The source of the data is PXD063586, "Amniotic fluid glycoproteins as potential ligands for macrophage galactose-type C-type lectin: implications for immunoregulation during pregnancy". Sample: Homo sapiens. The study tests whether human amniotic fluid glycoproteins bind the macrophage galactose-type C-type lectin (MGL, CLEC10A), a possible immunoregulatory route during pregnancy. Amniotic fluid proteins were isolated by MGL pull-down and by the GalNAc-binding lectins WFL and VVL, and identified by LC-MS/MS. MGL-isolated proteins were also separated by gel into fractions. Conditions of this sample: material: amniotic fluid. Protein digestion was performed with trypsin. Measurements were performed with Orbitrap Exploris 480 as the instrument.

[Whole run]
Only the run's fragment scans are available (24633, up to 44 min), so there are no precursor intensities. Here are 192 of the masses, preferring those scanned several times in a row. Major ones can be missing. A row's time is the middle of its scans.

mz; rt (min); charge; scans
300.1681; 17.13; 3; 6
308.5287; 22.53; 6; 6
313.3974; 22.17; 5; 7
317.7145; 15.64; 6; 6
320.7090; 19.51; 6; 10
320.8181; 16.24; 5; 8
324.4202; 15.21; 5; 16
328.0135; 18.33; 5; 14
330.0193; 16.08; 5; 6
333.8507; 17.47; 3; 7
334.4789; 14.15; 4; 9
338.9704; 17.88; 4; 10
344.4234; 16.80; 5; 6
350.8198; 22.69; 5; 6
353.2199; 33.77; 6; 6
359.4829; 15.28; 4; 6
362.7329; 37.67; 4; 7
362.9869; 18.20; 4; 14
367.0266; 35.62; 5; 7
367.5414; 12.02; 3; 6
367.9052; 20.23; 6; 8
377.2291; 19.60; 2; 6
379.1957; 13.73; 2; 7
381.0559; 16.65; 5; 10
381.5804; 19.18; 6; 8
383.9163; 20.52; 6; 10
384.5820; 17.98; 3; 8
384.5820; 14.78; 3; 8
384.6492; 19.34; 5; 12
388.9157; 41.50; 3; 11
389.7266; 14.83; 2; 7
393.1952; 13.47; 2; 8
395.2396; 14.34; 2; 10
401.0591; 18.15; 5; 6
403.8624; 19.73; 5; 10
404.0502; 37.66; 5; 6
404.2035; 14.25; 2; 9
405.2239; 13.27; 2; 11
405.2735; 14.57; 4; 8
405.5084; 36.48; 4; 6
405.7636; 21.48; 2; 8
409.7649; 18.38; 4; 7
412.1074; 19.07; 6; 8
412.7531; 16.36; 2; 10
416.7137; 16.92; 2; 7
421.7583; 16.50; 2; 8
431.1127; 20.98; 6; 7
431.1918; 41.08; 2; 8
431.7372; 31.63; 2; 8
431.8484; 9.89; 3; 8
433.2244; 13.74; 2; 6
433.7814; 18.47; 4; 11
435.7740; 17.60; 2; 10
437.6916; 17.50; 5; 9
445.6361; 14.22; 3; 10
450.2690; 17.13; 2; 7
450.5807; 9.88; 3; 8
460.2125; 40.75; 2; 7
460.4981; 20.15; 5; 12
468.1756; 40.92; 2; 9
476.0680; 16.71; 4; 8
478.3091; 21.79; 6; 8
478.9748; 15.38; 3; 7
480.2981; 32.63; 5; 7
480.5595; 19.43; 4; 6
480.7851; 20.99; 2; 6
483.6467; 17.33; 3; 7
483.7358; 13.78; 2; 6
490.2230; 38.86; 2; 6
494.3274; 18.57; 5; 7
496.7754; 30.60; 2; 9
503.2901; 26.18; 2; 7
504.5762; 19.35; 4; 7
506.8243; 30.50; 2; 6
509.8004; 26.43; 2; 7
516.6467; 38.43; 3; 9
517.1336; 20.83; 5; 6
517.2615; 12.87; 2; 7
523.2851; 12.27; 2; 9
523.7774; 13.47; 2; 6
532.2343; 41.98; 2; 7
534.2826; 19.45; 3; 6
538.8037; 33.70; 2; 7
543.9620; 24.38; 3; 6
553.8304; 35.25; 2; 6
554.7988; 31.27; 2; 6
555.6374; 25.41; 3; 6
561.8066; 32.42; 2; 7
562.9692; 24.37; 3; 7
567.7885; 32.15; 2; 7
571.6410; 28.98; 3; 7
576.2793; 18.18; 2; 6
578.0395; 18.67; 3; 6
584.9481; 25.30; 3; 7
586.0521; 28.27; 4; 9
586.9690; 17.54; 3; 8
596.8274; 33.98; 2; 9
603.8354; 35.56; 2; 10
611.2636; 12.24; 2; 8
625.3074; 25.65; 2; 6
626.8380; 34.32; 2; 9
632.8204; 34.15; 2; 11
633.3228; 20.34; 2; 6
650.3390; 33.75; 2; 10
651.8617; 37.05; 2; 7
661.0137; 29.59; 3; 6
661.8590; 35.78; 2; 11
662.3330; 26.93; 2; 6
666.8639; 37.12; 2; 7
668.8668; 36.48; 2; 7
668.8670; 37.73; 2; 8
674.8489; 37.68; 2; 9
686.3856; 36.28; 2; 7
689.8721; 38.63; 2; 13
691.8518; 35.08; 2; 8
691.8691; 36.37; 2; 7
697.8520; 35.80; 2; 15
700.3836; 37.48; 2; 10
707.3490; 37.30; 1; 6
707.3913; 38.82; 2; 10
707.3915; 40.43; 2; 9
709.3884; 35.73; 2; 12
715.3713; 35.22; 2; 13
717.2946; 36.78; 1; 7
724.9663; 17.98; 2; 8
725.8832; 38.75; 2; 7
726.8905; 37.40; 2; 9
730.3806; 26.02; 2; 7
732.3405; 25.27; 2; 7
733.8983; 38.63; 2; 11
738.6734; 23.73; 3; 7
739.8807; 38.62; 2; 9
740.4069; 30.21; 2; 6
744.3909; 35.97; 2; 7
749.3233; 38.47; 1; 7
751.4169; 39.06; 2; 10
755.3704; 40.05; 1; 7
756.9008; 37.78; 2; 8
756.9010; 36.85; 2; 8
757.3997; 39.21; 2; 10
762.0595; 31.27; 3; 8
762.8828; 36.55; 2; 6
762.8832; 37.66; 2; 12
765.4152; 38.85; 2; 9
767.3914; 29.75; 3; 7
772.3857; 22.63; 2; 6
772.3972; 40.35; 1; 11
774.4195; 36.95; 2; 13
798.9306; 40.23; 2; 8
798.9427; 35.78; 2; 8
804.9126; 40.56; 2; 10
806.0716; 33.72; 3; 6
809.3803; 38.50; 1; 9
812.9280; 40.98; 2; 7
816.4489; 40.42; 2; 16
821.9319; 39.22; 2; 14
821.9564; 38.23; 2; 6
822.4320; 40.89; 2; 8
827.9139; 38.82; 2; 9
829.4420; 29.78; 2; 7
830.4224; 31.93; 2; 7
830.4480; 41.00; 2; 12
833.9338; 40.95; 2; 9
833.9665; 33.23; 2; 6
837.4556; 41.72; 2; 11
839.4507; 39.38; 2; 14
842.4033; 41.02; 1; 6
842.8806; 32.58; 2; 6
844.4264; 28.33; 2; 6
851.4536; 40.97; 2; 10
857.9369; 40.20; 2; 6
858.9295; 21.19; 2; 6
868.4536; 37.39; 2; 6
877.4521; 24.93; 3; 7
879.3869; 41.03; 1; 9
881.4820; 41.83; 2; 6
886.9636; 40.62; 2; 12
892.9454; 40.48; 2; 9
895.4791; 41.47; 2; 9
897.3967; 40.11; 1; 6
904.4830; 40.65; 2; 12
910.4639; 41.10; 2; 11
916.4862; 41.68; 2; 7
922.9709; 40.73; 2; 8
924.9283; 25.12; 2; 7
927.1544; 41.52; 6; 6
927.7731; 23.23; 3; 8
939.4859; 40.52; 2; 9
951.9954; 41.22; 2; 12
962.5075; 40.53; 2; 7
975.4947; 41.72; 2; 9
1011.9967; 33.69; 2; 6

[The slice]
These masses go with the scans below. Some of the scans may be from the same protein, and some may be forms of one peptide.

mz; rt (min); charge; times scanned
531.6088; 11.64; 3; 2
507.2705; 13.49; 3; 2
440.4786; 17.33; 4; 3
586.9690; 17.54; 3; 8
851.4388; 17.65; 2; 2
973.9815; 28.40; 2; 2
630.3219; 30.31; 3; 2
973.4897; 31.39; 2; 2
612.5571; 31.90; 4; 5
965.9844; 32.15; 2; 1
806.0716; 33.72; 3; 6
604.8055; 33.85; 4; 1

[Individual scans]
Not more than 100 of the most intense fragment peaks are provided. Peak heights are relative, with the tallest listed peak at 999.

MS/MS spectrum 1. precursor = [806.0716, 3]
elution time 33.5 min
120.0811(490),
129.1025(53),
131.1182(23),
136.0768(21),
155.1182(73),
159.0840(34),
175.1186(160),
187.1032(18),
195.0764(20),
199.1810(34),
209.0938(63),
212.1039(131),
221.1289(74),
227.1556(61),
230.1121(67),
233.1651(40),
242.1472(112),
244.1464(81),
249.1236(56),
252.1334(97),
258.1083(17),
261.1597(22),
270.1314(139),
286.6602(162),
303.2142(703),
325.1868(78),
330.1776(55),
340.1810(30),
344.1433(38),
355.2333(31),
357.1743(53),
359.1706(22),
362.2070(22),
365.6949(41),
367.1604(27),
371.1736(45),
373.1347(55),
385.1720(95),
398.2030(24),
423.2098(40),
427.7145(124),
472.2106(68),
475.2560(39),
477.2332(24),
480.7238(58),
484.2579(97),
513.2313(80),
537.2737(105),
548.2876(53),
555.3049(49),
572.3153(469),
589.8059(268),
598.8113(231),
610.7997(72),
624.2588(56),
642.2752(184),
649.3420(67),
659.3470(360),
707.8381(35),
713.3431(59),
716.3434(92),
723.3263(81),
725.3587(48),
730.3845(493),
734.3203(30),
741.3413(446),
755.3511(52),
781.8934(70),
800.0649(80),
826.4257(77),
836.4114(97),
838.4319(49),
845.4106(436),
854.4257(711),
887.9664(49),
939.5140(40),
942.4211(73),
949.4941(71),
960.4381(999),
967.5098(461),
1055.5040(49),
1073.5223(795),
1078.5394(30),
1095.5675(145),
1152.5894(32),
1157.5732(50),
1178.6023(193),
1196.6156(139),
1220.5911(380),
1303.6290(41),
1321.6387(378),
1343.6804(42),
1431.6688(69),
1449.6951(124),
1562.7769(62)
Peak assignments:
| m/z | ion |
|---|---|
| 175.1186 | y1 +R |
| 303.2142 | y2 +K |
| 572.3153 | y5 +PGD |
| 286.6602 | y5^2 |
| 659.3470 | y6 +S |
| 330.1776 | y6^2 |
| 730.3845 | y7 +A |
| 365.6949 | y7^2 |
| 845.4106 | y8 +D |
| 423.2098 | y8^2 |
| 960.4381 | y9 +D |
| 480.7238 | y9^2 |
| 1073.5223 | y10 +L |
| 1220.5911 | y11 +F |
| 610.7997 | y11^2 |
| 1321.6387 | y12 +T |
| 1449.6951 | y13 +Q |
| 725.3587 | y13^2 |
| 1562.7769 | y14 +L |
| 781.8934 | y14^2 |
| 838.4319 | y15^2 +L |
| 887.9664 | y16^2 +V |
| 385.1720 | b3 +[Delta:H(2)C(2)]-DKD |
| 513.2313 | b4 +Q |
| 642.2752 | b5 +E |
| 741.3413 | b6 +V |
| 371.1736 | b6^2 |
| 854.4257 | b7 +L |
| 427.7145 | b7^2 |
| 967.5098 | b8 +L |
| 484.2579 | b8^2 |
| 1095.5675 | b9 +Q |
| 548.2876 | b9^2 |
| 1196.6156 | b10 +T |
| 598.8113 | b10^2 |
| 1343.6804 | b11 +F |
| 942.4211 | y9-H2O |
| 472.2106 | y9-NH3^2 |
| 1055.5040 | y10-H2O |
| 1303.6290 | y12-H2O |
| 716.3434 | y13-H2O^2 |
| 252.1334 | b2-H2O |
| 367.1604 | b3-H2O |
| 624.2588 | b5-H2O |
| 723.3263 | b6-H2O |
| 836.4114 | b7-H2O |
| 949.4941 | b8-H2O |
| 1078.5394 | b9-NH3 |
| 1178.6023 | b10-H2O |
| 589.8059 | b10-H2O^2 |
| 242.1472 | a2 |
| 357.1743 | a3 |
| 713.3431 | a6 |
| 826.4257 | a7 |
| 939.5140 | a8 |
| 800.0649 | parent-H2O^3 |
| 212.1039 | int(QT-H2O) |
| 221.1289 | int(TF-CO) |
| 230.1121 | int(QT) |
| 233.1651 | int(FL-CO) |
| 249.1236 | int(TF) |
| 258.1083 | int(QE) |
| 261.1597 | int(FL) |
| 344.1433 | int(LDD) |
| 355.2333 | int(LLQ) |
| 362.2070 | int(TFL) |
| 373.1347 | int(DQE) |
| 398.2030 | int(PGDK) |
| 477.2332 | int(TFLD) |
| 120.0811 | imm(F) |
Best hit: [Delta:H(2)C(2)]-DKDQEVLLQTFLDDASPGDKR, 85%
Source protein: Apolipoprotein B-100 (APOB, P04114)

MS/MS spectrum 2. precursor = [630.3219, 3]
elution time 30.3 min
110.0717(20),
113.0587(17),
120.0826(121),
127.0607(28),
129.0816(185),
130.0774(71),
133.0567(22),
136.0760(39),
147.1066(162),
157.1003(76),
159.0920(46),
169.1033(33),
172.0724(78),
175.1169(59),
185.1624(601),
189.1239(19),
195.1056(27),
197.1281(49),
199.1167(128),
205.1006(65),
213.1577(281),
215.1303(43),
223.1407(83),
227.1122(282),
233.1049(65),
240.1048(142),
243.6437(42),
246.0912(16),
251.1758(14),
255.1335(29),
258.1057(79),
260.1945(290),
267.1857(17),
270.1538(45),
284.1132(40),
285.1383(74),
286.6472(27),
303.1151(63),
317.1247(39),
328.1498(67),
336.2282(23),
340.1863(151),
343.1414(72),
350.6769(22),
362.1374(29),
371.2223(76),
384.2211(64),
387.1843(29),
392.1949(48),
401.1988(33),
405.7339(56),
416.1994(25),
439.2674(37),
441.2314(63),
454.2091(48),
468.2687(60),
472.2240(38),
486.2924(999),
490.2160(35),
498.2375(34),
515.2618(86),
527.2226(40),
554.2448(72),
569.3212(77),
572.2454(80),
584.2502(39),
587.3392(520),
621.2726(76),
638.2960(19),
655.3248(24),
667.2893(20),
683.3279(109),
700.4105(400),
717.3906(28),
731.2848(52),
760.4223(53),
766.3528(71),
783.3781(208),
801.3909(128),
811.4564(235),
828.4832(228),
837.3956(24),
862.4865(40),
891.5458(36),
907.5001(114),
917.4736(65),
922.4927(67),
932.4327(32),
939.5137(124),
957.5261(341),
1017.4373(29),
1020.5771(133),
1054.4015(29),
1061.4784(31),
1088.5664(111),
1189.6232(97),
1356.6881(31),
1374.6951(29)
Peak assignments:
| m/z | ion |
|---|---|
| 260.1945 | y2 +LK |
| 486.2924 | y4 +PE |
| 587.3392 | y5 +T |
| 828.4832 | y7 +QL |
| 957.5261 | y8 +E |
| 1088.5664 | y9 +M |
| 1189.6232 | y10 +T |
| 1374.6951 | y12 +GQ |
| 213.1577 | b2 +VI |
| 384.2211 | b4 +GN |
| 515.2618 | b5 +M |
| 801.3909 | b8 +GQT |
| 932.4327 | b9 +M |
| 1061.4784 | b10 +E |
| 811.4564 | y7-NH3 |
| 939.5137 | y8-H2O |
| 1356.6881 | y12-H2O |
| 498.2375 | b5-NH3 |
| 783.3781 | b8-H2O |
| 185.1624 | a2 |
| 172.0724 | int(GN) |
| 246.0912 | int(NM) |
| 328.1498 | int(TPE) |
| 340.1863 | int(PEL) |
| 362.1374 | int(TME) |
| 416.1994 | int(IGNM) |
| 441.2314 | int(LTPE) |
Best hit: VIGNMGQTMEQLTPELK, 99%
Source protein: Apolipoprotein B-100 (APOB, P04114)

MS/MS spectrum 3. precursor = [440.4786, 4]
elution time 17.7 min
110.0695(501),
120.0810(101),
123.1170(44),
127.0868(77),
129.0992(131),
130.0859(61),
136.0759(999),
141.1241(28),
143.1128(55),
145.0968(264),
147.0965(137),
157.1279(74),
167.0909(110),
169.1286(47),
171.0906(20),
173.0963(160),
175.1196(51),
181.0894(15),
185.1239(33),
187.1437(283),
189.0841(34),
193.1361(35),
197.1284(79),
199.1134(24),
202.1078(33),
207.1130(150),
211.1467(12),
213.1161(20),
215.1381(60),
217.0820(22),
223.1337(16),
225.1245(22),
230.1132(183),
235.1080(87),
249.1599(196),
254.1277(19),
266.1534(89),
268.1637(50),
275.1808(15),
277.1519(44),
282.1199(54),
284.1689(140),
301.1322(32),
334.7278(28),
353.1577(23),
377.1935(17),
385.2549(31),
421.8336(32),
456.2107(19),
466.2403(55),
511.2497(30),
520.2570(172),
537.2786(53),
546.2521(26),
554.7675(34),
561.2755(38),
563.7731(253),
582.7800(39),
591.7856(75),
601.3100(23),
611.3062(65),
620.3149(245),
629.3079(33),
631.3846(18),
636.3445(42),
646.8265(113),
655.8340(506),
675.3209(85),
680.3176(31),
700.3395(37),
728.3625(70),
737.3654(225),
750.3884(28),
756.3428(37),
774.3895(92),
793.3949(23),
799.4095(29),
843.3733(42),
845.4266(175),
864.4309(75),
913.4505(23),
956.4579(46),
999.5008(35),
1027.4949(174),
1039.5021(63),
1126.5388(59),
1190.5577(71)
Peak assignments:
| m/z | ion |
|---|---|
| 284.1689 | y2 +HK |
| 561.2755 | y4 +NY |
| 675.3209 | y5 +N |
| 774.3895 | y6 +V |
| 845.4266 | y7 +A |
| 1039.5021 | y8 +H[Carbamidomethyl] |
| 520.2570 | y8^2 |
| 1126.5388 | y9 +S |
| 563.7731 | y9^2 |
| 620.3149 | y10^2 +L |
| 655.8340 | y11^2 +A |
| 737.3654 | y12^2 +Y |
| 130.0859 | y1-NH3 |
| 554.7675 | y9-H2O^2 |
| 611.3062 | y10-H2O^2 |
| 646.8265 | y11-H2O^2 |
| 728.3625 | y12-H2O^2 |
| 268.1637 | b3-H2O |
| 145.0968 | a2 |
| 187.1437 | int(TL-CO) |
| 197.1284 | int(TL-H2O) |
| 207.1130 | int(YA-CO) |
| 215.1381 | int(TL) |
| 235.1080 | int(YA) |
| 282.1199 | int(SH[Carbamidomethyl]) |
| 301.1322 | int(YH) |
| 353.1577 | int(SH[Carbamidomethyl]A) |
| 466.2403 | int(ALSH[Carbamidomethyl]) |
| 110.0695 | imm(H) |
| 136.0759 | imm(Y) |
Best hit: ATLYALSH[Carbamidomethyl]AVNNYHK, 90%
Source protein: Apolipoprotein B-100 (APOB, P04114)

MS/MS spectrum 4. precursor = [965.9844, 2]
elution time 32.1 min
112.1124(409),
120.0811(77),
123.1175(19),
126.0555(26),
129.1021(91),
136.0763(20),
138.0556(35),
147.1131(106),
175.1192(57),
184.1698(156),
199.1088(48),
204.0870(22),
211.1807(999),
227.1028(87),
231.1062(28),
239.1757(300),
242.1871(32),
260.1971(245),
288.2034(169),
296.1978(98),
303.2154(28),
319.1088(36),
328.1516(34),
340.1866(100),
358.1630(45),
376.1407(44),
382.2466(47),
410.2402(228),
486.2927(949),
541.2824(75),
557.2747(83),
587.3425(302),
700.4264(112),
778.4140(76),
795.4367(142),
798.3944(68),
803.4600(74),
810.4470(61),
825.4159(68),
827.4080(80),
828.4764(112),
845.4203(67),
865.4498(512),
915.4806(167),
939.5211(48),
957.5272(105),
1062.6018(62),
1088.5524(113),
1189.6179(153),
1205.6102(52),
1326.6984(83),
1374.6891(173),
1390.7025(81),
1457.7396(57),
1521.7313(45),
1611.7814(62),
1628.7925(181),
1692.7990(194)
Compared with scan 2, the neutral mass is about 42.01 Da heavier. Recurring here: that scan's y2, y4, y5, y7, y8, y10 and y12. Shifted by that mass: that scan's b5 to 557.2747.
Peak assignments:
| m/z | ion |
|---|---|
| 147.1131 | y1 +K |
| 260.1971 | y2 +L |
| 486.2927 | y4 +PE |
| 587.3425 | y5 +T |
| 700.4264 | y6 +L |
| 828.4764 | y7 +Q |
| 957.5272 | y8 +E |
| 1189.6179 | y10 +TM |
| 1374.6891 | y12 +GQ |
| 1521.7313 | y13 +M[Oxidation] |
| 1692.7990 | y15 +GN |
| 239.1757 | b2 +[Delta:H(2)C(2)]-VI |
| 296.1978 | b3 +G |
| 410.2402 | b4 +N |
| 557.2747 | b5 +M[Oxidation] |
| 129.1021 | y1-H2O |
| 242.1871 | y2-H2O |
| 939.5211 | y8-H2O |
| 1457.7396 | y13-CH4SO |
| 1628.7925 | y15-CH4SO |
| 211.1807 | a2 |
| 382.2466 | a4 |
| 199.1088 | int(TP) |
| 227.1028 | int(PE) |
| 319.1088 | int(GNM[Oxidation]) |
| 328.1516 | int(TPE) |
| 340.1866 | int(PEL) |
Best hit: [Delta:H(2)C(2)]-VIGNM[Oxidation]GQTMEQLTPELK, 75% / [Delta:H(2)C(2)]-VIGNMGQTM[Oxidation]EQLTPELK, 10%
Source protein: Apolipoprotein B-100 (APOB, P04114)

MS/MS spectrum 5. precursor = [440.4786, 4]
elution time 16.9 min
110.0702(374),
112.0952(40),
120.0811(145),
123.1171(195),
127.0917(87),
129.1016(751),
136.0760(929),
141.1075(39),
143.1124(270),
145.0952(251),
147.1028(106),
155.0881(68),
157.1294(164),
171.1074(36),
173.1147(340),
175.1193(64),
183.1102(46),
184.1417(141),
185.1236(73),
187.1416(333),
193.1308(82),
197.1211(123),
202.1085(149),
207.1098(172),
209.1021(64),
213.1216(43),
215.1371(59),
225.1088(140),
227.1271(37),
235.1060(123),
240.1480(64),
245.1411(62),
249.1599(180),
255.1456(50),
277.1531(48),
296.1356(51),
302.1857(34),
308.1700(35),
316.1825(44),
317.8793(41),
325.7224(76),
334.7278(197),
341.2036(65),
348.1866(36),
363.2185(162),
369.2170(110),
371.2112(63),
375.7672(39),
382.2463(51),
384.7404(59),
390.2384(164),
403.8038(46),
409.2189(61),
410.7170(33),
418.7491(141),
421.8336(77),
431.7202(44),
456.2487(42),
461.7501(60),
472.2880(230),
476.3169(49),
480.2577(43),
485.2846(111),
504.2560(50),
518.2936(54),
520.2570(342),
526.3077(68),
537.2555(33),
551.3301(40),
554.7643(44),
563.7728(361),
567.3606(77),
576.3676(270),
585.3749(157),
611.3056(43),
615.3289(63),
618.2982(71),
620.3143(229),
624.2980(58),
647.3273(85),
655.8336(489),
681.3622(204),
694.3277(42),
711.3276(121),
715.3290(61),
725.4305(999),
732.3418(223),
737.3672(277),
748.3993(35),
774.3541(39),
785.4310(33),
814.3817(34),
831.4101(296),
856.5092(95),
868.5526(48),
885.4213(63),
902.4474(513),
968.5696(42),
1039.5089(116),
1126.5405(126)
Same precursor as scan 3. A modification may sit on another residue here, which would move the fragments between the two sites. Shared peaks include scan 3's y8, y8^2, y9, y9^2, y10^2, y11^2 and y12^2.
Peak assignments:
| m/z | ion |
|---|---|
| 504.2560 | y3 +YH[Carbamidomethyl]K |
| 618.2982 | y4 +N |
| 732.3418 | y5 +N |
| 831.4101 | y6 +V |
| 902.4474 | y7 +A |
| 1039.5089 | y8 +H |
| 520.2570 | y8^2 |
| 1126.5405 | y9 +S |
| 563.7728 | y9^2 |
| 620.3143 | y10^2 +L |
| 655.8336 | y11^2 +A |
| 737.3672 | y12^2 +Y |
| 129.1016 | y1-H2O |
| 814.3817 | y6-NH3 |
| 885.4213 | y7-NH3 |
| 554.7643 | y9-H2O^2 |
| 611.3056 | y10-H2O^2 |
| 145.0952 | a2 |
| 296.1356 | int(SHA) |
| 308.1700 | int(HAV) |
| 409.2189 | int(ALSH) |
| 110.0702 | imm(H) |
| 136.0760 | imm(Y) |
Best hit: ATLYALSHAVNNYH[Carbamidomethyl]K, 70%
Source protein: Apolipoprotein B-100 (APOB, P04114), if the peptide is right

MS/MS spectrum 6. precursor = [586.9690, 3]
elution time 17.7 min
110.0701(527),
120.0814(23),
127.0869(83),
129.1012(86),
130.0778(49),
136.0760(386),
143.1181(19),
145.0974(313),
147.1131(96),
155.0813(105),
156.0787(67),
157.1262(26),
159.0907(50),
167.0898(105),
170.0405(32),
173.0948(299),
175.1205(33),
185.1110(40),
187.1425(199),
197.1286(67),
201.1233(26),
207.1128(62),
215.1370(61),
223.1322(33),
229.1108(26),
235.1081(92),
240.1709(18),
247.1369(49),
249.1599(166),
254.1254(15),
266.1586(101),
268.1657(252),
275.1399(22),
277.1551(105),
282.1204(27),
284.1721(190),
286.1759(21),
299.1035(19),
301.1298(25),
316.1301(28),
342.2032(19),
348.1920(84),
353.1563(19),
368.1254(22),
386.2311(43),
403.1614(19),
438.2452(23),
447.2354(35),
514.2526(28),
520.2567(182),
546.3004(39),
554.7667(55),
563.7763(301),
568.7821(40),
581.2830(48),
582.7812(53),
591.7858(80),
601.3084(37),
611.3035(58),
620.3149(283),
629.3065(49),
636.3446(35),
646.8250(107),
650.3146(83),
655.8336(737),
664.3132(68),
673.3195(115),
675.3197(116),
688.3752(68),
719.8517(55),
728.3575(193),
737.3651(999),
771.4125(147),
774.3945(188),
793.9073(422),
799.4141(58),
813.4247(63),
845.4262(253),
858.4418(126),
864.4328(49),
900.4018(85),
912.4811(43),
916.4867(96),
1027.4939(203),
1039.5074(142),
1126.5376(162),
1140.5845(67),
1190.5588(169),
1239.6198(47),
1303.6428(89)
Same neutral mass as scan 3, at another charge and at about the same time. The peaks in common include that scan's y7, y8, y8^2, y9, y9^2, y10^2, y11^2 and y12^2.
Peak assignments:
| m/z | ion |
|---|---|
| 147.1131 | y1 +K |
| 284.1721 | y2 +H |
| 447.2354 | y3 +Y |
| 675.3197 | y5 +NN |
| 774.3945 | y6 +V |
| 845.4262 | y7 +A |
| 1039.5074 | y8 +H[Carbamidomethyl] |
| 520.2567 | y8^2 |
| 1126.5376 | y9 +S |
| 563.7763 | y9^2 |
| 1239.6198 | y10 +L |
| 620.3149 | y10^2 |
| 655.8336 | y11^2 +A |
| 737.3651 | y12^2 +Y |
| 793.9073 | y13^2 +L |
| 173.0948 | b2 +AT |
| 286.1759 | b3 +L |
| 129.1012 | y1-H2O |
| 266.1586 | y2-H2O |
| 554.7667 | y9-H2O^2 |
| 611.3035 | y10-H2O^2 |
| 646.8250 | y11-H2O^2 |
| 728.3575 | y12-H2O^2 |
| 155.0813 | b2-H2O |
| 268.1657 | b3-H2O |
| 145.0974 | a2 |
| 187.1425 | int(TL-CO) |
| 197.1286 | int(TL-H2O) |
| 201.1233 | int(LS) |
| 207.1128 | int(YA-CO) |
| 215.1370 | int(TL) |
| 235.1081 | int(YA) |
| 249.1599 | int(LY-CO) |
| 254.1254 | int(SH[Carbamidomethyl]-CO) |
| 277.1551 | int(LY) |
| 282.1204 | int(SH[Carbamidomethyl]) |
| 301.1298 | int(YH) |
| 348.1920 | int(LYA) |
| 353.1563 | int(SH[Carbamidomethyl]A) |
| 110.0701 | imm(H) |
| 136.0760 | imm(Y) |
Best hit: ATLYALSH[Carbamidomethyl]AVNNYHK, 90%
Source protein: Apolipoprotein B-100 (APOB, P04114)

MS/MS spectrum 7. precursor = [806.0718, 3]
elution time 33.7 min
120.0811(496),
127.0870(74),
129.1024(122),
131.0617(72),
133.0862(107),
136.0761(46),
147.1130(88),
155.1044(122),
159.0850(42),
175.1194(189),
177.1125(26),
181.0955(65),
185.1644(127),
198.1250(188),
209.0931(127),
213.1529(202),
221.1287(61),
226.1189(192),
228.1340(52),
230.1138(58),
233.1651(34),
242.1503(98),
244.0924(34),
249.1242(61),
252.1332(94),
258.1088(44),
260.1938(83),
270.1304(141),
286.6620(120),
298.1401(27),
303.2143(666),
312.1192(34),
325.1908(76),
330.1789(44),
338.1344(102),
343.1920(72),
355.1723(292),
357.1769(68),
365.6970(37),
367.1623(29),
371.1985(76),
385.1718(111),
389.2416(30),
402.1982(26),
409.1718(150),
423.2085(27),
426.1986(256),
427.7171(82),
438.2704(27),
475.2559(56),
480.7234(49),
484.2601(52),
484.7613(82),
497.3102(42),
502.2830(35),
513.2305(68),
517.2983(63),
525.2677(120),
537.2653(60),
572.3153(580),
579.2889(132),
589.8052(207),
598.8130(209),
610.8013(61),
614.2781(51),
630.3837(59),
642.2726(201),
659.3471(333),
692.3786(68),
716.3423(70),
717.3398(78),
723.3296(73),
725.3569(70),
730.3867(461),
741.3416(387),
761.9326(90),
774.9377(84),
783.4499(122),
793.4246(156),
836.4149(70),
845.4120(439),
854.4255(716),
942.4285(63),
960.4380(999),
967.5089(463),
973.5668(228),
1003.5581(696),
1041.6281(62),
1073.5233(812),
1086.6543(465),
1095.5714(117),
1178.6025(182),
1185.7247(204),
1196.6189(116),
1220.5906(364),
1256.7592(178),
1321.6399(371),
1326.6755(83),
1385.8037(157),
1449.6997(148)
The same precursor as scan 1 and at about the same time. Recurring here: that scan's y9, y9^2, y10, y11, y11^2, y12, y13 and y13^2.
Peak assignments:
| m/z | ion |
|---|---|
| 175.1194 | y1 +R |
| 303.2143 | y2 +K |
| 572.3153 | y5 +PGD |
| 286.6620 | y5^2 |
| 659.3471 | y6 +S |
| 330.1789 | y6^2 |
| 730.3867 | y7 +A |
| 365.6970 | y7^2 |
| 845.4120 | y8 +D |
| 423.2085 | y8^2 |
| 960.4380 | y9 +D |
| 480.7234 | y9^2 |
| 1073.5233 | y10 +L |
| 537.2653 | y10^2 |
| 1220.5906 | y11 +F |
| 610.8013 | y11^2 |
| 1321.6399 | y12 +T |
| 1449.6997 | y13 +Q |
| 725.3569 | y13^2 |
| 385.1718 | b3 +[Delta:H(2)C(2)]-DKD |
| 513.2305 | b4 +Q |
| 642.2726 | b5 +E |
| 741.3416 | b6 +V |
| 854.4255 | b7 +L |
| 427.7171 | b7^2 |
| 967.5089 | b8 +L |
| 484.2601 | b8^2 |
| 1095.5714 | b9 +Q |
| 1196.6189 | b10 +T |
| 598.8130 | b10^2 |
| 942.4285 | y9-H2O |
| 716.3423 | y13-H2O^2 |
| 252.1332 | b2-H2O |
| 367.1623 | b3-H2O |
| 723.3296 | b6-H2O |
| 836.4149 | b7-H2O |
| 1178.6025 | b10-H2O |
| 589.8052 | b10-H2O^2 |
| 242.1503 | a2 |
| 357.1769 | a3 |
| 614.2781 | a5 |
| 221.1287 | int(TF-CO) |
| 230.1138 | int(QT) |
| 244.0924 | int(DQ) |
| 249.1242 | int(TF) |
| 258.1088 | int(QE) |
| 120.0811 | imm(F) |
Best hit: [Delta:H(2)C(2)]-DKDQEVLLQTFLDDASPGDKR, 75%
Source protein: Apolipoprotein B-100 (APOB, P04114), if the peptide is right

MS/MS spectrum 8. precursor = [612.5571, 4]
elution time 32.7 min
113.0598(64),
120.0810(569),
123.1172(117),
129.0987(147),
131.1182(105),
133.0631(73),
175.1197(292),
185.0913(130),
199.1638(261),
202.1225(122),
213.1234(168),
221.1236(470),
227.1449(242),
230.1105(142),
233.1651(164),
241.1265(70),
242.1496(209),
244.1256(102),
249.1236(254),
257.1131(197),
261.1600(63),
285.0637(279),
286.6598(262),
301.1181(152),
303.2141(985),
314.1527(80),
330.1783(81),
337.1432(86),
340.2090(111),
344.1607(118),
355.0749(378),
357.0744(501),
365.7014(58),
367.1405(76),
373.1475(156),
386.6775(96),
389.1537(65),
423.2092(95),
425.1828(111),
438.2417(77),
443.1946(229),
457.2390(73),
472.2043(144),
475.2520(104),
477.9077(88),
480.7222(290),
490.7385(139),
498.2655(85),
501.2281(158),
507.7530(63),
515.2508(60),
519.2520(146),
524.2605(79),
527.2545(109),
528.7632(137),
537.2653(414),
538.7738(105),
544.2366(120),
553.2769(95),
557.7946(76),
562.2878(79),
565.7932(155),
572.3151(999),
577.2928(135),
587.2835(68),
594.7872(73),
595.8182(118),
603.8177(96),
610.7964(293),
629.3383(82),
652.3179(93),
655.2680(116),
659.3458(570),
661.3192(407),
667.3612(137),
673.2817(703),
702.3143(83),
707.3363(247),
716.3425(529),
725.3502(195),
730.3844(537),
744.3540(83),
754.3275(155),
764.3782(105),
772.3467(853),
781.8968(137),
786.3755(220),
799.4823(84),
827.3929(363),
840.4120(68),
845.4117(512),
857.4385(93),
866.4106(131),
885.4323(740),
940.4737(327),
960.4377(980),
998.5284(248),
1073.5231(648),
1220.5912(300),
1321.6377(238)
Peak assignments:
| m/z | ion |
|---|---|
| 175.1197 | y1 +R |
| 303.2141 | y2 +K |
| 572.3151 | y5 +PGD |
| 286.6598 | y5^2 |
| 659.3458 | y6 +S |
| 330.1783 | y6^2 |
| 730.3844 | y7 +A |
| 845.4117 | y8 +D |
| 423.2092 | y8^2 |
| 960.4377 | y9 +D |
| 480.7222 | y9^2 |
| 1073.5231 | y10 +L |
| 537.2653 | y10^2 |
| 1220.5912 | y11 +F |
| 610.7964 | y11^2 |
| 1321.6377 | y12 +T |
| 661.3192 | y12^2 |
| 725.3502 | y13^2 +Q |
| 781.8968 | y14^2 +L |
| 544.2366 | b4 |
| 673.2817 | b5 +E |
| 337.1432 | b5^2 |
| 772.3467 | b6 +V |
| 386.6775 | b6^2 |
| 885.4323 | b7 +L |
| 827.3929 | y8-H2O |
| 652.3179 | y12-H2O^2 |
| 716.3425 | y13-H2O^2 |
| 655.2680 | b5-H2O |
| 744.3540 | a6 |
| 857.4385 | a7 |
| 185.0913 | int(SP) |
| 233.1651 | int(FL-CO) |
| 242.1496 | int(LQ) |
| 249.1236 | int(TF) |
| 261.1600 | int(FL) |
| 472.2043 | int(DQEV) |
| 120.0810 | imm(F) |
Best hit: DK[Carbamidomethyl]DQEVLLQTFLDDASPGDKR, 45% / DKD[Carbamidomethyl]QEVLLQTFLDDASPGDKR, 15% / D[Carbamidomethyl]KDQEVLLQTFLDDASPGDKR, 10%
Source protein: Apolipoprotein B-100 (APOB, P04114), if the peptide is right

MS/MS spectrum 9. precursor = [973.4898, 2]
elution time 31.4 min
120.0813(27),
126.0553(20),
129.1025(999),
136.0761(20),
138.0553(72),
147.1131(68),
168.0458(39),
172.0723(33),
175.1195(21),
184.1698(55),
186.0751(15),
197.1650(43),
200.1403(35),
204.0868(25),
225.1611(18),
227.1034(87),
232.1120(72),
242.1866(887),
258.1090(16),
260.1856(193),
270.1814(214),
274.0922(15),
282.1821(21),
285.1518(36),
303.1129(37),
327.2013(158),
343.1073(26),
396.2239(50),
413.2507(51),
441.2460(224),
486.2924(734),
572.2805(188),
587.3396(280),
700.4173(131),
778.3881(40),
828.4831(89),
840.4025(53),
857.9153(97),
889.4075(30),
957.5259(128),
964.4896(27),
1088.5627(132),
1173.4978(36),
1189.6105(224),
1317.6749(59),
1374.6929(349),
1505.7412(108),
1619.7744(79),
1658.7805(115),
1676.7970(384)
Compared with scan 2, the neutral mass is about 57.02 Da heavier. The peaks in common include scan 2's y4, y5, y7, y8, y9, y10 and y12. Moved by the same mass: that scan's b2 to 270.1814, b4 to 441.2460, b5 to 572.2805.
Peak assignments:
| m/z | ion |
|---|---|
| 147.1131 | y1 +K |
| 486.2924 | y4 +PEL |
| 587.3396 | y5 +T |
| 700.4173 | y6 +L |
| 828.4831 | y7 +Q |
| 957.5259 | y8 +E |
| 1088.5627 | y9 +M |
| 1189.6105 | y10 +T |
| 1317.6749 | y11 +Q |
| 1374.6929 | y12 +G |
| 1505.7412 | y13 +M |
| 1619.7744 | y14 +N |
| 1676.7970 | y15 +G |
| 270.1814 | b2 +[Carbamidomethyl]-VI |
| 327.2013 | b3 +G |
| 441.2460 | b4 +N |
| 572.2805 | b5 +M |
| 1658.7805 | y15-H2O |
| 840.4025 | b8-H2O |
| 129.1025 | a1 |
| 242.1866 | a2 |
| 413.2507 | a4 |
| 964.4896 | parent-H2O^2 |
| 172.0723 | int(GN) |
| 227.1034 | int(PE) |
| 258.1090 | int(EQ) |
| 303.1129 | int(GNM) |
Best hit: [Carbamidomethyl]-VIGNMGQTMEQLTPELK, 50%
Source protein: Apolipoprotein B-100 (APOB, P04114), if the peptide is right

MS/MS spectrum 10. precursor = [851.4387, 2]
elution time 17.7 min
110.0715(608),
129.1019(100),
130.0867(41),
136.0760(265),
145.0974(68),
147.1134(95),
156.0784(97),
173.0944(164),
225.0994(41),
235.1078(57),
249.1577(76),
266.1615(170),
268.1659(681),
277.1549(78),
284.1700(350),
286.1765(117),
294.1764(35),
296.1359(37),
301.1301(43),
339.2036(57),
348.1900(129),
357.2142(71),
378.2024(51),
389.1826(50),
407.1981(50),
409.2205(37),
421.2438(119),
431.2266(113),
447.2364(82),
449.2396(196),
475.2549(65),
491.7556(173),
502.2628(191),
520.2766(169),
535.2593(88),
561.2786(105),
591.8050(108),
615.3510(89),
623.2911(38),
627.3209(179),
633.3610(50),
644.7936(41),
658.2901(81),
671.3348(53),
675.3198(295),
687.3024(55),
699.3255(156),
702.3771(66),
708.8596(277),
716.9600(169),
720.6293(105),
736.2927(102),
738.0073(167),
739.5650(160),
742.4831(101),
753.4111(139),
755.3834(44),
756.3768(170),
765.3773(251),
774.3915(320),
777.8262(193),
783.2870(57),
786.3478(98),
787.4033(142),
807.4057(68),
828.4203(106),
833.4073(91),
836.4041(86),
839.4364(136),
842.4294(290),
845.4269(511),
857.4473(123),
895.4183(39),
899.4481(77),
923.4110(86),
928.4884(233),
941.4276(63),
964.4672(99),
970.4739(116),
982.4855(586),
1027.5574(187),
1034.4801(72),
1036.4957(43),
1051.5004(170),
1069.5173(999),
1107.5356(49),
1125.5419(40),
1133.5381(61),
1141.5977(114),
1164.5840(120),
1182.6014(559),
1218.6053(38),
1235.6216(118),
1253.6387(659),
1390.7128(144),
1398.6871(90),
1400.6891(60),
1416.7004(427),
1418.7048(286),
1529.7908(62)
Compared with scan 6, this peptide measures about 57.02 Da lighter. Shared peaks include scan 6's b2, b3, y1, y2, y3, y5, y6 and y7. Shifted by that mass, divided by the ion's charge: scan 6's y8 to 982.4855, y9 to 1069.5173, y9^2 to 535.2593, y10 to 1182.6014, y10^2 to 591.8050.
Peak assignments:
| m/z | ion |
|---|---|
| 147.1134 | y1 +K |
| 284.1700 | y2 +H |
| 447.2364 | y3 +Y |
| 561.2786 | y4 +N |
| 675.3198 | y5 +N |
| 774.3915 | y6 +V |
| 845.4269 | y7 +A |
| 982.4855 | y8 +H |
| 1069.5173 | y9 +S |
| 535.2593 | y9^2 |
| 1182.6014 | y10 +L |
| 591.8050 | y10^2 |
| 1253.6387 | y11 +A |
| 627.3209 | y11^2 |
| 1416.7004 | y12 +Y |
| 708.8596 | y12^2 |
| 1529.7908 | y13 +L |
| 173.0944 | b2 +AT |
| 286.1765 | b3 +L |
| 449.2396 | b4 +Y |
| 520.2766 | b5 +A |
| 633.3610 | b6 +L |
| 857.4473 | b8 +SH |
| 928.4884 | b9 +A |
| 1027.5574 | b10 +V |
| 1141.5977 | b11 +N |
| 1418.7048 | b13 +NY |
| 129.1019 | y1-H2O |
| 130.0867 | y1-NH3 |
| 266.1615 | y2-H2O |
| 658.2901 | y5-NH3 |
| 1051.5004 | y9-H2O |
| 1164.5840 | y10-H2O |
| 1235.6216 | y11-H2O |
| 1398.6871 | y12-H2O |
| 807.4057 | y14-NH3^2 |
| 268.1659 | b3-H2O |
| 431.2266 | b4-H2O |
| 502.2628 | b5-H2O |
| 615.3510 | b6-H2O |
| 702.3771 | b7-H2O |
| 839.4364 | b8-H2O |
| 1400.6891 | b13-H2O |
| 145.0974 | a2 |
| 421.2438 | a4 |
| 1390.7128 | a13 |
| 842.4294 | parent-H2O^2 |
| 225.0994 | int(SH) |
| 235.1078 | int(YA) |
| 249.1577 | int(LY-CO) |
| 277.1549 | int(LY) |
| 296.1359 | int(SHA) |
| 301.1301 | int(YH) |
| 348.1900 | int(LYA) |
| 378.2024 | int(TLY) |
| 409.2205 | int(ALSH) |
| 110.0715 | imm(H) |
| 136.0760 | imm(Y) |
Best hit: ATLYALSHAVNNYHK, 99%
Source protein: Apolipoprotein B-100 (APOB, P04114)

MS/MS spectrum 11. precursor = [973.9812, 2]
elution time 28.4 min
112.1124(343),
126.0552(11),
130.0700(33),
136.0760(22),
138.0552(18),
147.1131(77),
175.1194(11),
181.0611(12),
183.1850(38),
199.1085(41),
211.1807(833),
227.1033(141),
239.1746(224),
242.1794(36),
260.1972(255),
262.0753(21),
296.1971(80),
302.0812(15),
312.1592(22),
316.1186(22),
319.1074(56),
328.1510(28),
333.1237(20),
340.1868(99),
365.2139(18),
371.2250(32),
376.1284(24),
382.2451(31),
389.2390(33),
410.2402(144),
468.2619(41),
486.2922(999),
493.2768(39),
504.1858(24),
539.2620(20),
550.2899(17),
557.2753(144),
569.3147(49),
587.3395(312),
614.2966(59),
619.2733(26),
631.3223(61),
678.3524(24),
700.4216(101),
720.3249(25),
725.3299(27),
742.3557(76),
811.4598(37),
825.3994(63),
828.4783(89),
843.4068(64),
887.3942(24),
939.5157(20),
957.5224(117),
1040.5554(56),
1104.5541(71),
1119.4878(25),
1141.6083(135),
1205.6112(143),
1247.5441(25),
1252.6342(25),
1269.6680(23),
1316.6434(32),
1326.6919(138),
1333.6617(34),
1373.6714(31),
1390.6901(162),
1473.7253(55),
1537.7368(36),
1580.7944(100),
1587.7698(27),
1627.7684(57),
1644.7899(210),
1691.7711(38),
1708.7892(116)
Relative to scan 2, this peptide measures about 58.00 Da heavier. Recurring here: scan 2's y2, y4, y5, y7 and y8. Moved by the same mass: scan 2's b10 to 1119.4878.
Peak assignments:
| m/z | ion |
|---|---|
| 147.1131 | y1 +K |
| 260.1972 | y2 +L |
| 389.2390 | y3 +E |
| 486.2922 | y4 +P |
| 587.3395 | y5 +T |
| 700.4216 | y6 +L |
| 828.4783 | y7 +Q |
| 957.5224 | y8 +E |
| 1104.5541 | y9 +M[Oxidation] |
| 1205.6112 | y10 +T |
| 1333.6617 | y11 +Q |
| 1390.6901 | y12 +G |
| 557.2753 | b5 |
| 614.2966 | b6 +G |
| 742.3557 | b7 +Q |
| 843.4068 | b8 +T |
| 1119.4878 | b10 +M[Oxidation]E |
| 1247.5441 | b11 +Q |
| 371.2250 | y3-H2O |
| 811.4598 | y7-NH3 |
| 939.5157 | y8-H2O |
| 1040.5554 | y9-CH4SO |
| 1141.6083 | y10-CH4SO |
| 1269.6680 | y11-CH4SO |
| 1316.6434 | y11-NH3 |
| 1326.6919 | y12-CH4SO |
| 1373.6714 | y12-NH3 |
| 539.2620 | b5-H2O |
| 725.3299 | b7-NH3 |
| 825.3994 | b8-H2O |
| 199.1085 | int(TP) |
| 227.1033 | int(PE) |
| 328.1510 | int(TPE) |
| 340.1868 | int(PEL) |
Best hit: [Acetyl]-VIGNMGQTM[Oxidation]EQLTPELK, 85%
Source protein: Apolipoprotein B-100 (APOB, P04114)

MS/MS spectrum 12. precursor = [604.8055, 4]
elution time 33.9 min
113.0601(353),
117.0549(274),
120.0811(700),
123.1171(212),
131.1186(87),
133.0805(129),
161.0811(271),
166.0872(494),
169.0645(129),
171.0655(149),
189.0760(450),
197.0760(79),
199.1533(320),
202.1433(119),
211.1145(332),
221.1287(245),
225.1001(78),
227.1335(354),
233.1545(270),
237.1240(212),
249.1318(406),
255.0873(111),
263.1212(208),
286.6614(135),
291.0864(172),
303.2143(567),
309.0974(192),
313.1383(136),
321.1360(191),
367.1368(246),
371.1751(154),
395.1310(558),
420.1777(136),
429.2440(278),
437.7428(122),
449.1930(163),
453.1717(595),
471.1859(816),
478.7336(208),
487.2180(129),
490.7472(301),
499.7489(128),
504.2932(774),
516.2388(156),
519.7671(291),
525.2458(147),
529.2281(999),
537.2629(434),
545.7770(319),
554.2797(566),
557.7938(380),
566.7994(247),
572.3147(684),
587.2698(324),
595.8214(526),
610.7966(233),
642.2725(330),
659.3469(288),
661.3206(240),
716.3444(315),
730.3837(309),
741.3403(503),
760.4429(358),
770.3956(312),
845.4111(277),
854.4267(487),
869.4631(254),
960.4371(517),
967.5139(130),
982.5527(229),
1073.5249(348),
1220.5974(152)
Peak assignments:
| m/z | ion |
|---|---|
| 303.2143 | y2 +KR |
| 572.3147 | y5 +PGD |
| 286.6614 | y5^2 |
| 659.3469 | y6 +S |
| 730.3837 | y7 +A |
| 845.4111 | y8 +D |
| 960.4371 | y9 +D |
| 1073.5249 | y10 +L |
| 537.2629 | y10^2 |
| 1220.5974 | y11 +F |
| 610.7966 | y11^2 |
| 661.3206 | y12^2 +T |
| 642.2725 | b5 |
| 741.3403 | b6 +V |
| 371.1751 | b6^2 |
| 854.4267 | b7 +L |
| 967.5139 | b8 +L |
| 120.0811 | imm(F) |
Best hit: [Delta:H(2)C(2)]-DKDQEVLLQTFLDDASPGDKR, 35%
Source protein: Apolipoprotein B-100 (APOB, P04114), if the peptide is right

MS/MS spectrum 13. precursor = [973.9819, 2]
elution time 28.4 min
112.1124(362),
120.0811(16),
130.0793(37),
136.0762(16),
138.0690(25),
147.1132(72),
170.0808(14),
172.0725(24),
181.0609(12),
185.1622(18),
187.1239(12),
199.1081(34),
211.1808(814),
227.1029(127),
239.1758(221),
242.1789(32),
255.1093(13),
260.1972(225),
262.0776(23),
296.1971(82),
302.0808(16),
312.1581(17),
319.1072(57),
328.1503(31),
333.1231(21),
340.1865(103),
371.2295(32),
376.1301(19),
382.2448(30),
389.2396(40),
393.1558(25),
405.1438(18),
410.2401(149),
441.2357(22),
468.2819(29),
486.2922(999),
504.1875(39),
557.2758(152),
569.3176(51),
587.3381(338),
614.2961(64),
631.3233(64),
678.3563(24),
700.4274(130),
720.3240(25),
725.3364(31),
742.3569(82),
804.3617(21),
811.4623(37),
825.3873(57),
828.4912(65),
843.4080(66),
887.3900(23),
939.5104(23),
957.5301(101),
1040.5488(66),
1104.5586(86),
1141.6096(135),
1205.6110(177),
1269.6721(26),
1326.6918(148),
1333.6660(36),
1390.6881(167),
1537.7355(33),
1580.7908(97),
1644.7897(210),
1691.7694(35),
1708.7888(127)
The same precursor as scan 11 and at about the same time. Shared peaks include that scan's y5, y6, y7, y8, y9, y10, y11 and y12.
Peak assignments:
| m/z | ion |
|---|---|
| 147.1132 | y1 +K |
| 260.1972 | y2 +L |
| 389.2396 | y3 +E |
| 486.2922 | y4 +P |
| 587.3381 | y5 +T |
| 700.4274 | y6 +L |
| 828.4912 | y7 +Q |
| 957.5301 | y8 +E |
| 1104.5586 | y9 +M[Oxidation] |
| 1205.6110 | y10 +T |
| 1333.6660 | y11 +Q |
| 1390.6881 | y12 +G |
| 557.2758 | b5 |
| 614.2961 | b6 +G |
| 742.3569 | b7 +Q |
| 843.4080 | b8 +T |
| 371.2295 | y3-H2O |
| 468.2819 | y4-H2O |
| 811.4623 | y7-NH3 |
| 939.5104 | y8-H2O |
| 1141.6096 | y10-CH4SO |
| 1269.6721 | y11-CH4SO |
| 1326.6918 | y12-CH4SO |
| 725.3364 | b7-NH3 |
| 825.3873 | b8-H2O |
| 172.0725 | int(GN) |
| 199.1081 | int(TP) |
| 227.1029 | int(PE) |
| 328.1503 | int(TPE) |
| 340.1865 | int(PEL) |
| 405.1438 | int(M[Oxidation]EQ) |
| 441.2357 | int(LTPE) |
Best hit: [Acetyl]-VIGNMGQTM[Oxidation]EQLTPELK, 90%
Source protein: Apolipoprotein B-100 (APOB, P04114)

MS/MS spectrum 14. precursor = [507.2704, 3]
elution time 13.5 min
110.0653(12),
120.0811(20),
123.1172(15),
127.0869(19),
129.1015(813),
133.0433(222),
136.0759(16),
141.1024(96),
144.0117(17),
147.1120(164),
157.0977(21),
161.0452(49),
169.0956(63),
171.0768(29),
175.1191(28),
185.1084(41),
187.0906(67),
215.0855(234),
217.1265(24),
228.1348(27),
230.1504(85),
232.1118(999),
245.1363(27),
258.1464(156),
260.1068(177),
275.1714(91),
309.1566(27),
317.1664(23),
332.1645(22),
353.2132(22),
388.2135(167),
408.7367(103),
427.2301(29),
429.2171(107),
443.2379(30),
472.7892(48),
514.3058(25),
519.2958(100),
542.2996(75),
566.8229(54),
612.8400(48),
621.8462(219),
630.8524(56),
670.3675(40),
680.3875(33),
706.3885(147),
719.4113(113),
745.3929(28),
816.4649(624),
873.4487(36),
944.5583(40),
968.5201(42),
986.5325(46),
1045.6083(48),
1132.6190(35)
Peak assignments:
| m/z | ion |
|---|---|
| 147.1120 | y1 +K |
| 275.1714 | y2 +Q |
| 519.2958 | y4 +MI |
| 719.4113 | y6 +SL |
| 816.4649 | y7 +P |
| 408.7367 | y7^2 |
| 944.5583 | y8 +K |
| 1045.6083 | y9 +T |
| 566.8229 | y10^2 +S |
| 630.8524 | y11^2 +Q |
| 680.3875 | y12^2 +V |
| 260.1068 | b2 +C[Carbamidomethyl]V |
| 129.1015 | y1-H2O |
| 258.1464 | y2-NH3 |
| 514.3058 | y9-H2O^2 |
| 621.8462 | y11-H2O^2 |
| 133.0433 | a1 |
| 232.1118 | a2 |
| 228.1348 | int(VQ) |
| 230.1504 | int(TK) |
| 332.1645 | int(SLM) |
| 429.2171 | int(PSLM) |
| 542.2996 | int(PSLMI) |
Best hit: C[Carbamidomethyl]VQSTKPSLMIQK, 99%
Source protein: Apolipoprotein B-100 (APOB, P04114)

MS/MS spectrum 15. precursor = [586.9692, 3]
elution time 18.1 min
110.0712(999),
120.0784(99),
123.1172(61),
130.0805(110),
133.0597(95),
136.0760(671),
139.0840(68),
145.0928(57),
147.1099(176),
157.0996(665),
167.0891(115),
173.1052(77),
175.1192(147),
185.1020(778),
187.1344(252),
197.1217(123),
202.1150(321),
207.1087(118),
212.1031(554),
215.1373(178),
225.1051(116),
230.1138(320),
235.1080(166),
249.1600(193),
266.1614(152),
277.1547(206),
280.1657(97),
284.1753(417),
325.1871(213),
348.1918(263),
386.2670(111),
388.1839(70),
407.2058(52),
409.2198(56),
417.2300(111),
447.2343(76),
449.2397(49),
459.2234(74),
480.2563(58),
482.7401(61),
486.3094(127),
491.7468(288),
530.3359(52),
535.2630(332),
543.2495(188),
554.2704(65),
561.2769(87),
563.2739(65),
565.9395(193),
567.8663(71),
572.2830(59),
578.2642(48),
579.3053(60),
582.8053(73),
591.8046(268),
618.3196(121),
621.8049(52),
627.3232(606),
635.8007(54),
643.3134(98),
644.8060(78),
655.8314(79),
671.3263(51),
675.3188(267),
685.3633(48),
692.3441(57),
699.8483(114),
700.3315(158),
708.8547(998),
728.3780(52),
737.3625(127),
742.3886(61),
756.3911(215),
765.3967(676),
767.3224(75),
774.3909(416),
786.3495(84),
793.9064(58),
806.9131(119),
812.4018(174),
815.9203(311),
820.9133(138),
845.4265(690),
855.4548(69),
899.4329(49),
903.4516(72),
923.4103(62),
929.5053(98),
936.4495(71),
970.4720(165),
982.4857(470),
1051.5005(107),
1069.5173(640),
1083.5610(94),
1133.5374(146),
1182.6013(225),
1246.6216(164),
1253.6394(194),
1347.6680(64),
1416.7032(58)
Same neutral mass as scan 3, in a different charge state and at about the same time. A modification may sit on another residue here, which would move the fragments between the two sites. Recurring here: that scan's y2, y4, y5, y6 and y7.
Peak assignments:
| m/z | ion |
|---|---|
| 284.1753 | y2 +HK |
| 447.2343 | y3 +Y |
| 561.2769 | y4 +N |
| 675.3188 | y5 +N |
| 774.3909 | y6 +V |
| 845.4265 | y7 +A |
| 982.4857 | y8 +H |
| 491.7468 | y8^2 |
| 1069.5173 | y9 +S |
| 535.2630 | y9^2 |
| 1182.6013 | y10 +L |
| 591.8046 | y10^2 |
| 1253.6394 | y11 +A |
| 627.3232 | y11^2 |
| 1416.7032 | y12 +Y |
| 708.8547 | y12^2 |
| 765.3967 | y13^2 +L |
| 815.9203 | y14^2 +T |
| 230.1138 | b2 +[Carbamidomethyl]-AT |
| 266.1614 | y2-H2O |
| 1051.5005 | y9-H2O |
| 582.8053 | y10-H2O^2 |
| 618.3196 | y11-H2O^2 |
| 699.8483 | y12-H2O^2 |
| 756.3911 | y13-H2O^2 |
| 212.1031 | b2-H2O |
| 325.1871 | b3-H2O |
| 215.1373 | int(TL) |
| 235.1080 | int(YA) |
| 249.1600 | int(LY-CO) |
| 277.1547 | int(LY) |
| 348.1918 | int(LYA) |
| 409.2198 | int(ALSH) |
| 449.2397 | int(TLYA) |
| 110.0712 | imm(H) |
| 136.0760 | imm(Y) |
Best hit: [Carbamidomethyl]-ATLYALSHAVNNYHK, 70%
Source protein: Apolipoprotein B-100 (APOB, P04114), if the peptide is right

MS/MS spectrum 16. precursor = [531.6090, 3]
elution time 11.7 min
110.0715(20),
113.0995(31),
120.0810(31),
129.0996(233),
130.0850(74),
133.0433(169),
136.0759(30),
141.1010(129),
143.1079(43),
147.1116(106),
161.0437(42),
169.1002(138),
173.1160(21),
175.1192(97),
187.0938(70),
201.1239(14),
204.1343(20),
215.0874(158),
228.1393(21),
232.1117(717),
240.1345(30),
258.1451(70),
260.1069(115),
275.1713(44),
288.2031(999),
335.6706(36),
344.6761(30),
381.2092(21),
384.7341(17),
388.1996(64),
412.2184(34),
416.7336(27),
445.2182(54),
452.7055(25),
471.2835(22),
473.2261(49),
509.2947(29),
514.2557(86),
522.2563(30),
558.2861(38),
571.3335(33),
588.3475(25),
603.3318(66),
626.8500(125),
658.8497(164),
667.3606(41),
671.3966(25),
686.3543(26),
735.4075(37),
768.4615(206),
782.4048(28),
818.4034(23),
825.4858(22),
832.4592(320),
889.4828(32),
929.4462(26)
Compared with scan 14, the neutral mass is about 73.02 Da heavier. The peaks in common include scan 14's b2, y1 and y2. Moved by the same mass, divided by the ion's charge: that scan's y10^2 to 603.3318, y11^2 to 667.3606.
Peak assignments:
| m/z | ion |
|---|---|
| 147.1116 | y1 +K |
| 275.1713 | y2 +Q |
| 735.4075 | y6 |
| 832.4592 | y7 +P |
| 416.7336 | y7^2 |
| 509.2947 | y8^2 +K[Carbamidomethyl] |
| 603.3318 | y10^2 +ST |
| 667.3606 | y11^2 +Q |
| 260.1069 | b2 +C[Carbamidomethyl]V |
| 473.2261 | b8^2 |
| 130.0850 | y1-NH3 |
| 258.1451 | y2-NH3 |
| 768.4615 | y7-CH4SO |
| 384.7341 | y7-CH4SO^2 |
| 571.3335 | y10-CH4SO^2 |
| 658.8497 | y11-NH3^2 |
| 133.0433 | a1 |
| 232.1117 | a2 |
| 686.3543 | int(PSLM[Oxidation]IQ) |
Best hit: C[Carbamidomethyl]VQSTK[Carbamidomethyl]PSLM[Oxidation]IQK, 90%
Source protein: Apolipoprotein B-100 (APOB, P04114)

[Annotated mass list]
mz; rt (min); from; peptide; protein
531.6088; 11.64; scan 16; C[Carbamidomethyl]VQSTK[Carbamidomethyl]PSLM[Oxidation]IQK; APOB
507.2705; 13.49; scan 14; C[Carbamidomethyl]VQSTKPSLMIQK; APOB
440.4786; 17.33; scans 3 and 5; ATLYALSH[Carbamidomethyl]AVNNYHK; APOB
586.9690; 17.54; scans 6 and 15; ATLYALSH[Carbamidomethyl]AVNNYHK; APOB
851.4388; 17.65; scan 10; ATLYALSHAVNNYHK; APOB
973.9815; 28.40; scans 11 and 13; [Acetyl]-VIGNMGQTM[Oxidation]EQLTPELK; APOB
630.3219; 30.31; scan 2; VIGNMGQTMEQLTPELK; APOB
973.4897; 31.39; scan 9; [Carbamidomethyl]-VIGNMGQTMEQLTPELK (uncertain); APOB, if the peptide is right
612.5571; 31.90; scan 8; DK[Carbamidomethyl]DQEVLLQTFLDDASPGDKR (only a guess); APOB, if the peptide is right
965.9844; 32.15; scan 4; [Delta:H(2)C(2)]-VIGNM[Oxidation]GQTMEQLTPELK (site uncertain); APOB
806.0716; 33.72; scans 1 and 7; [Delta:H(2)C(2)]-DKDQEVLLQTFLDDASPGDKR; APOB
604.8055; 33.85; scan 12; [Delta:H(2)C(2)]-DKDQEVLLQTFLDDASPGDKR (only a guess); APOB, if the peptide is right

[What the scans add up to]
- Scans 1, 2, 3, 4, 6, 10, 11, 13, 14 and 16: 4 peptides of Apolipoprotein B-100 (APOB, P04114). These scans cover residues 440-454, 491-507, 513-525 and 538-558 of its 4563 residues. Scans 5, 7, 8, 9, 12 and 15 may belong here too.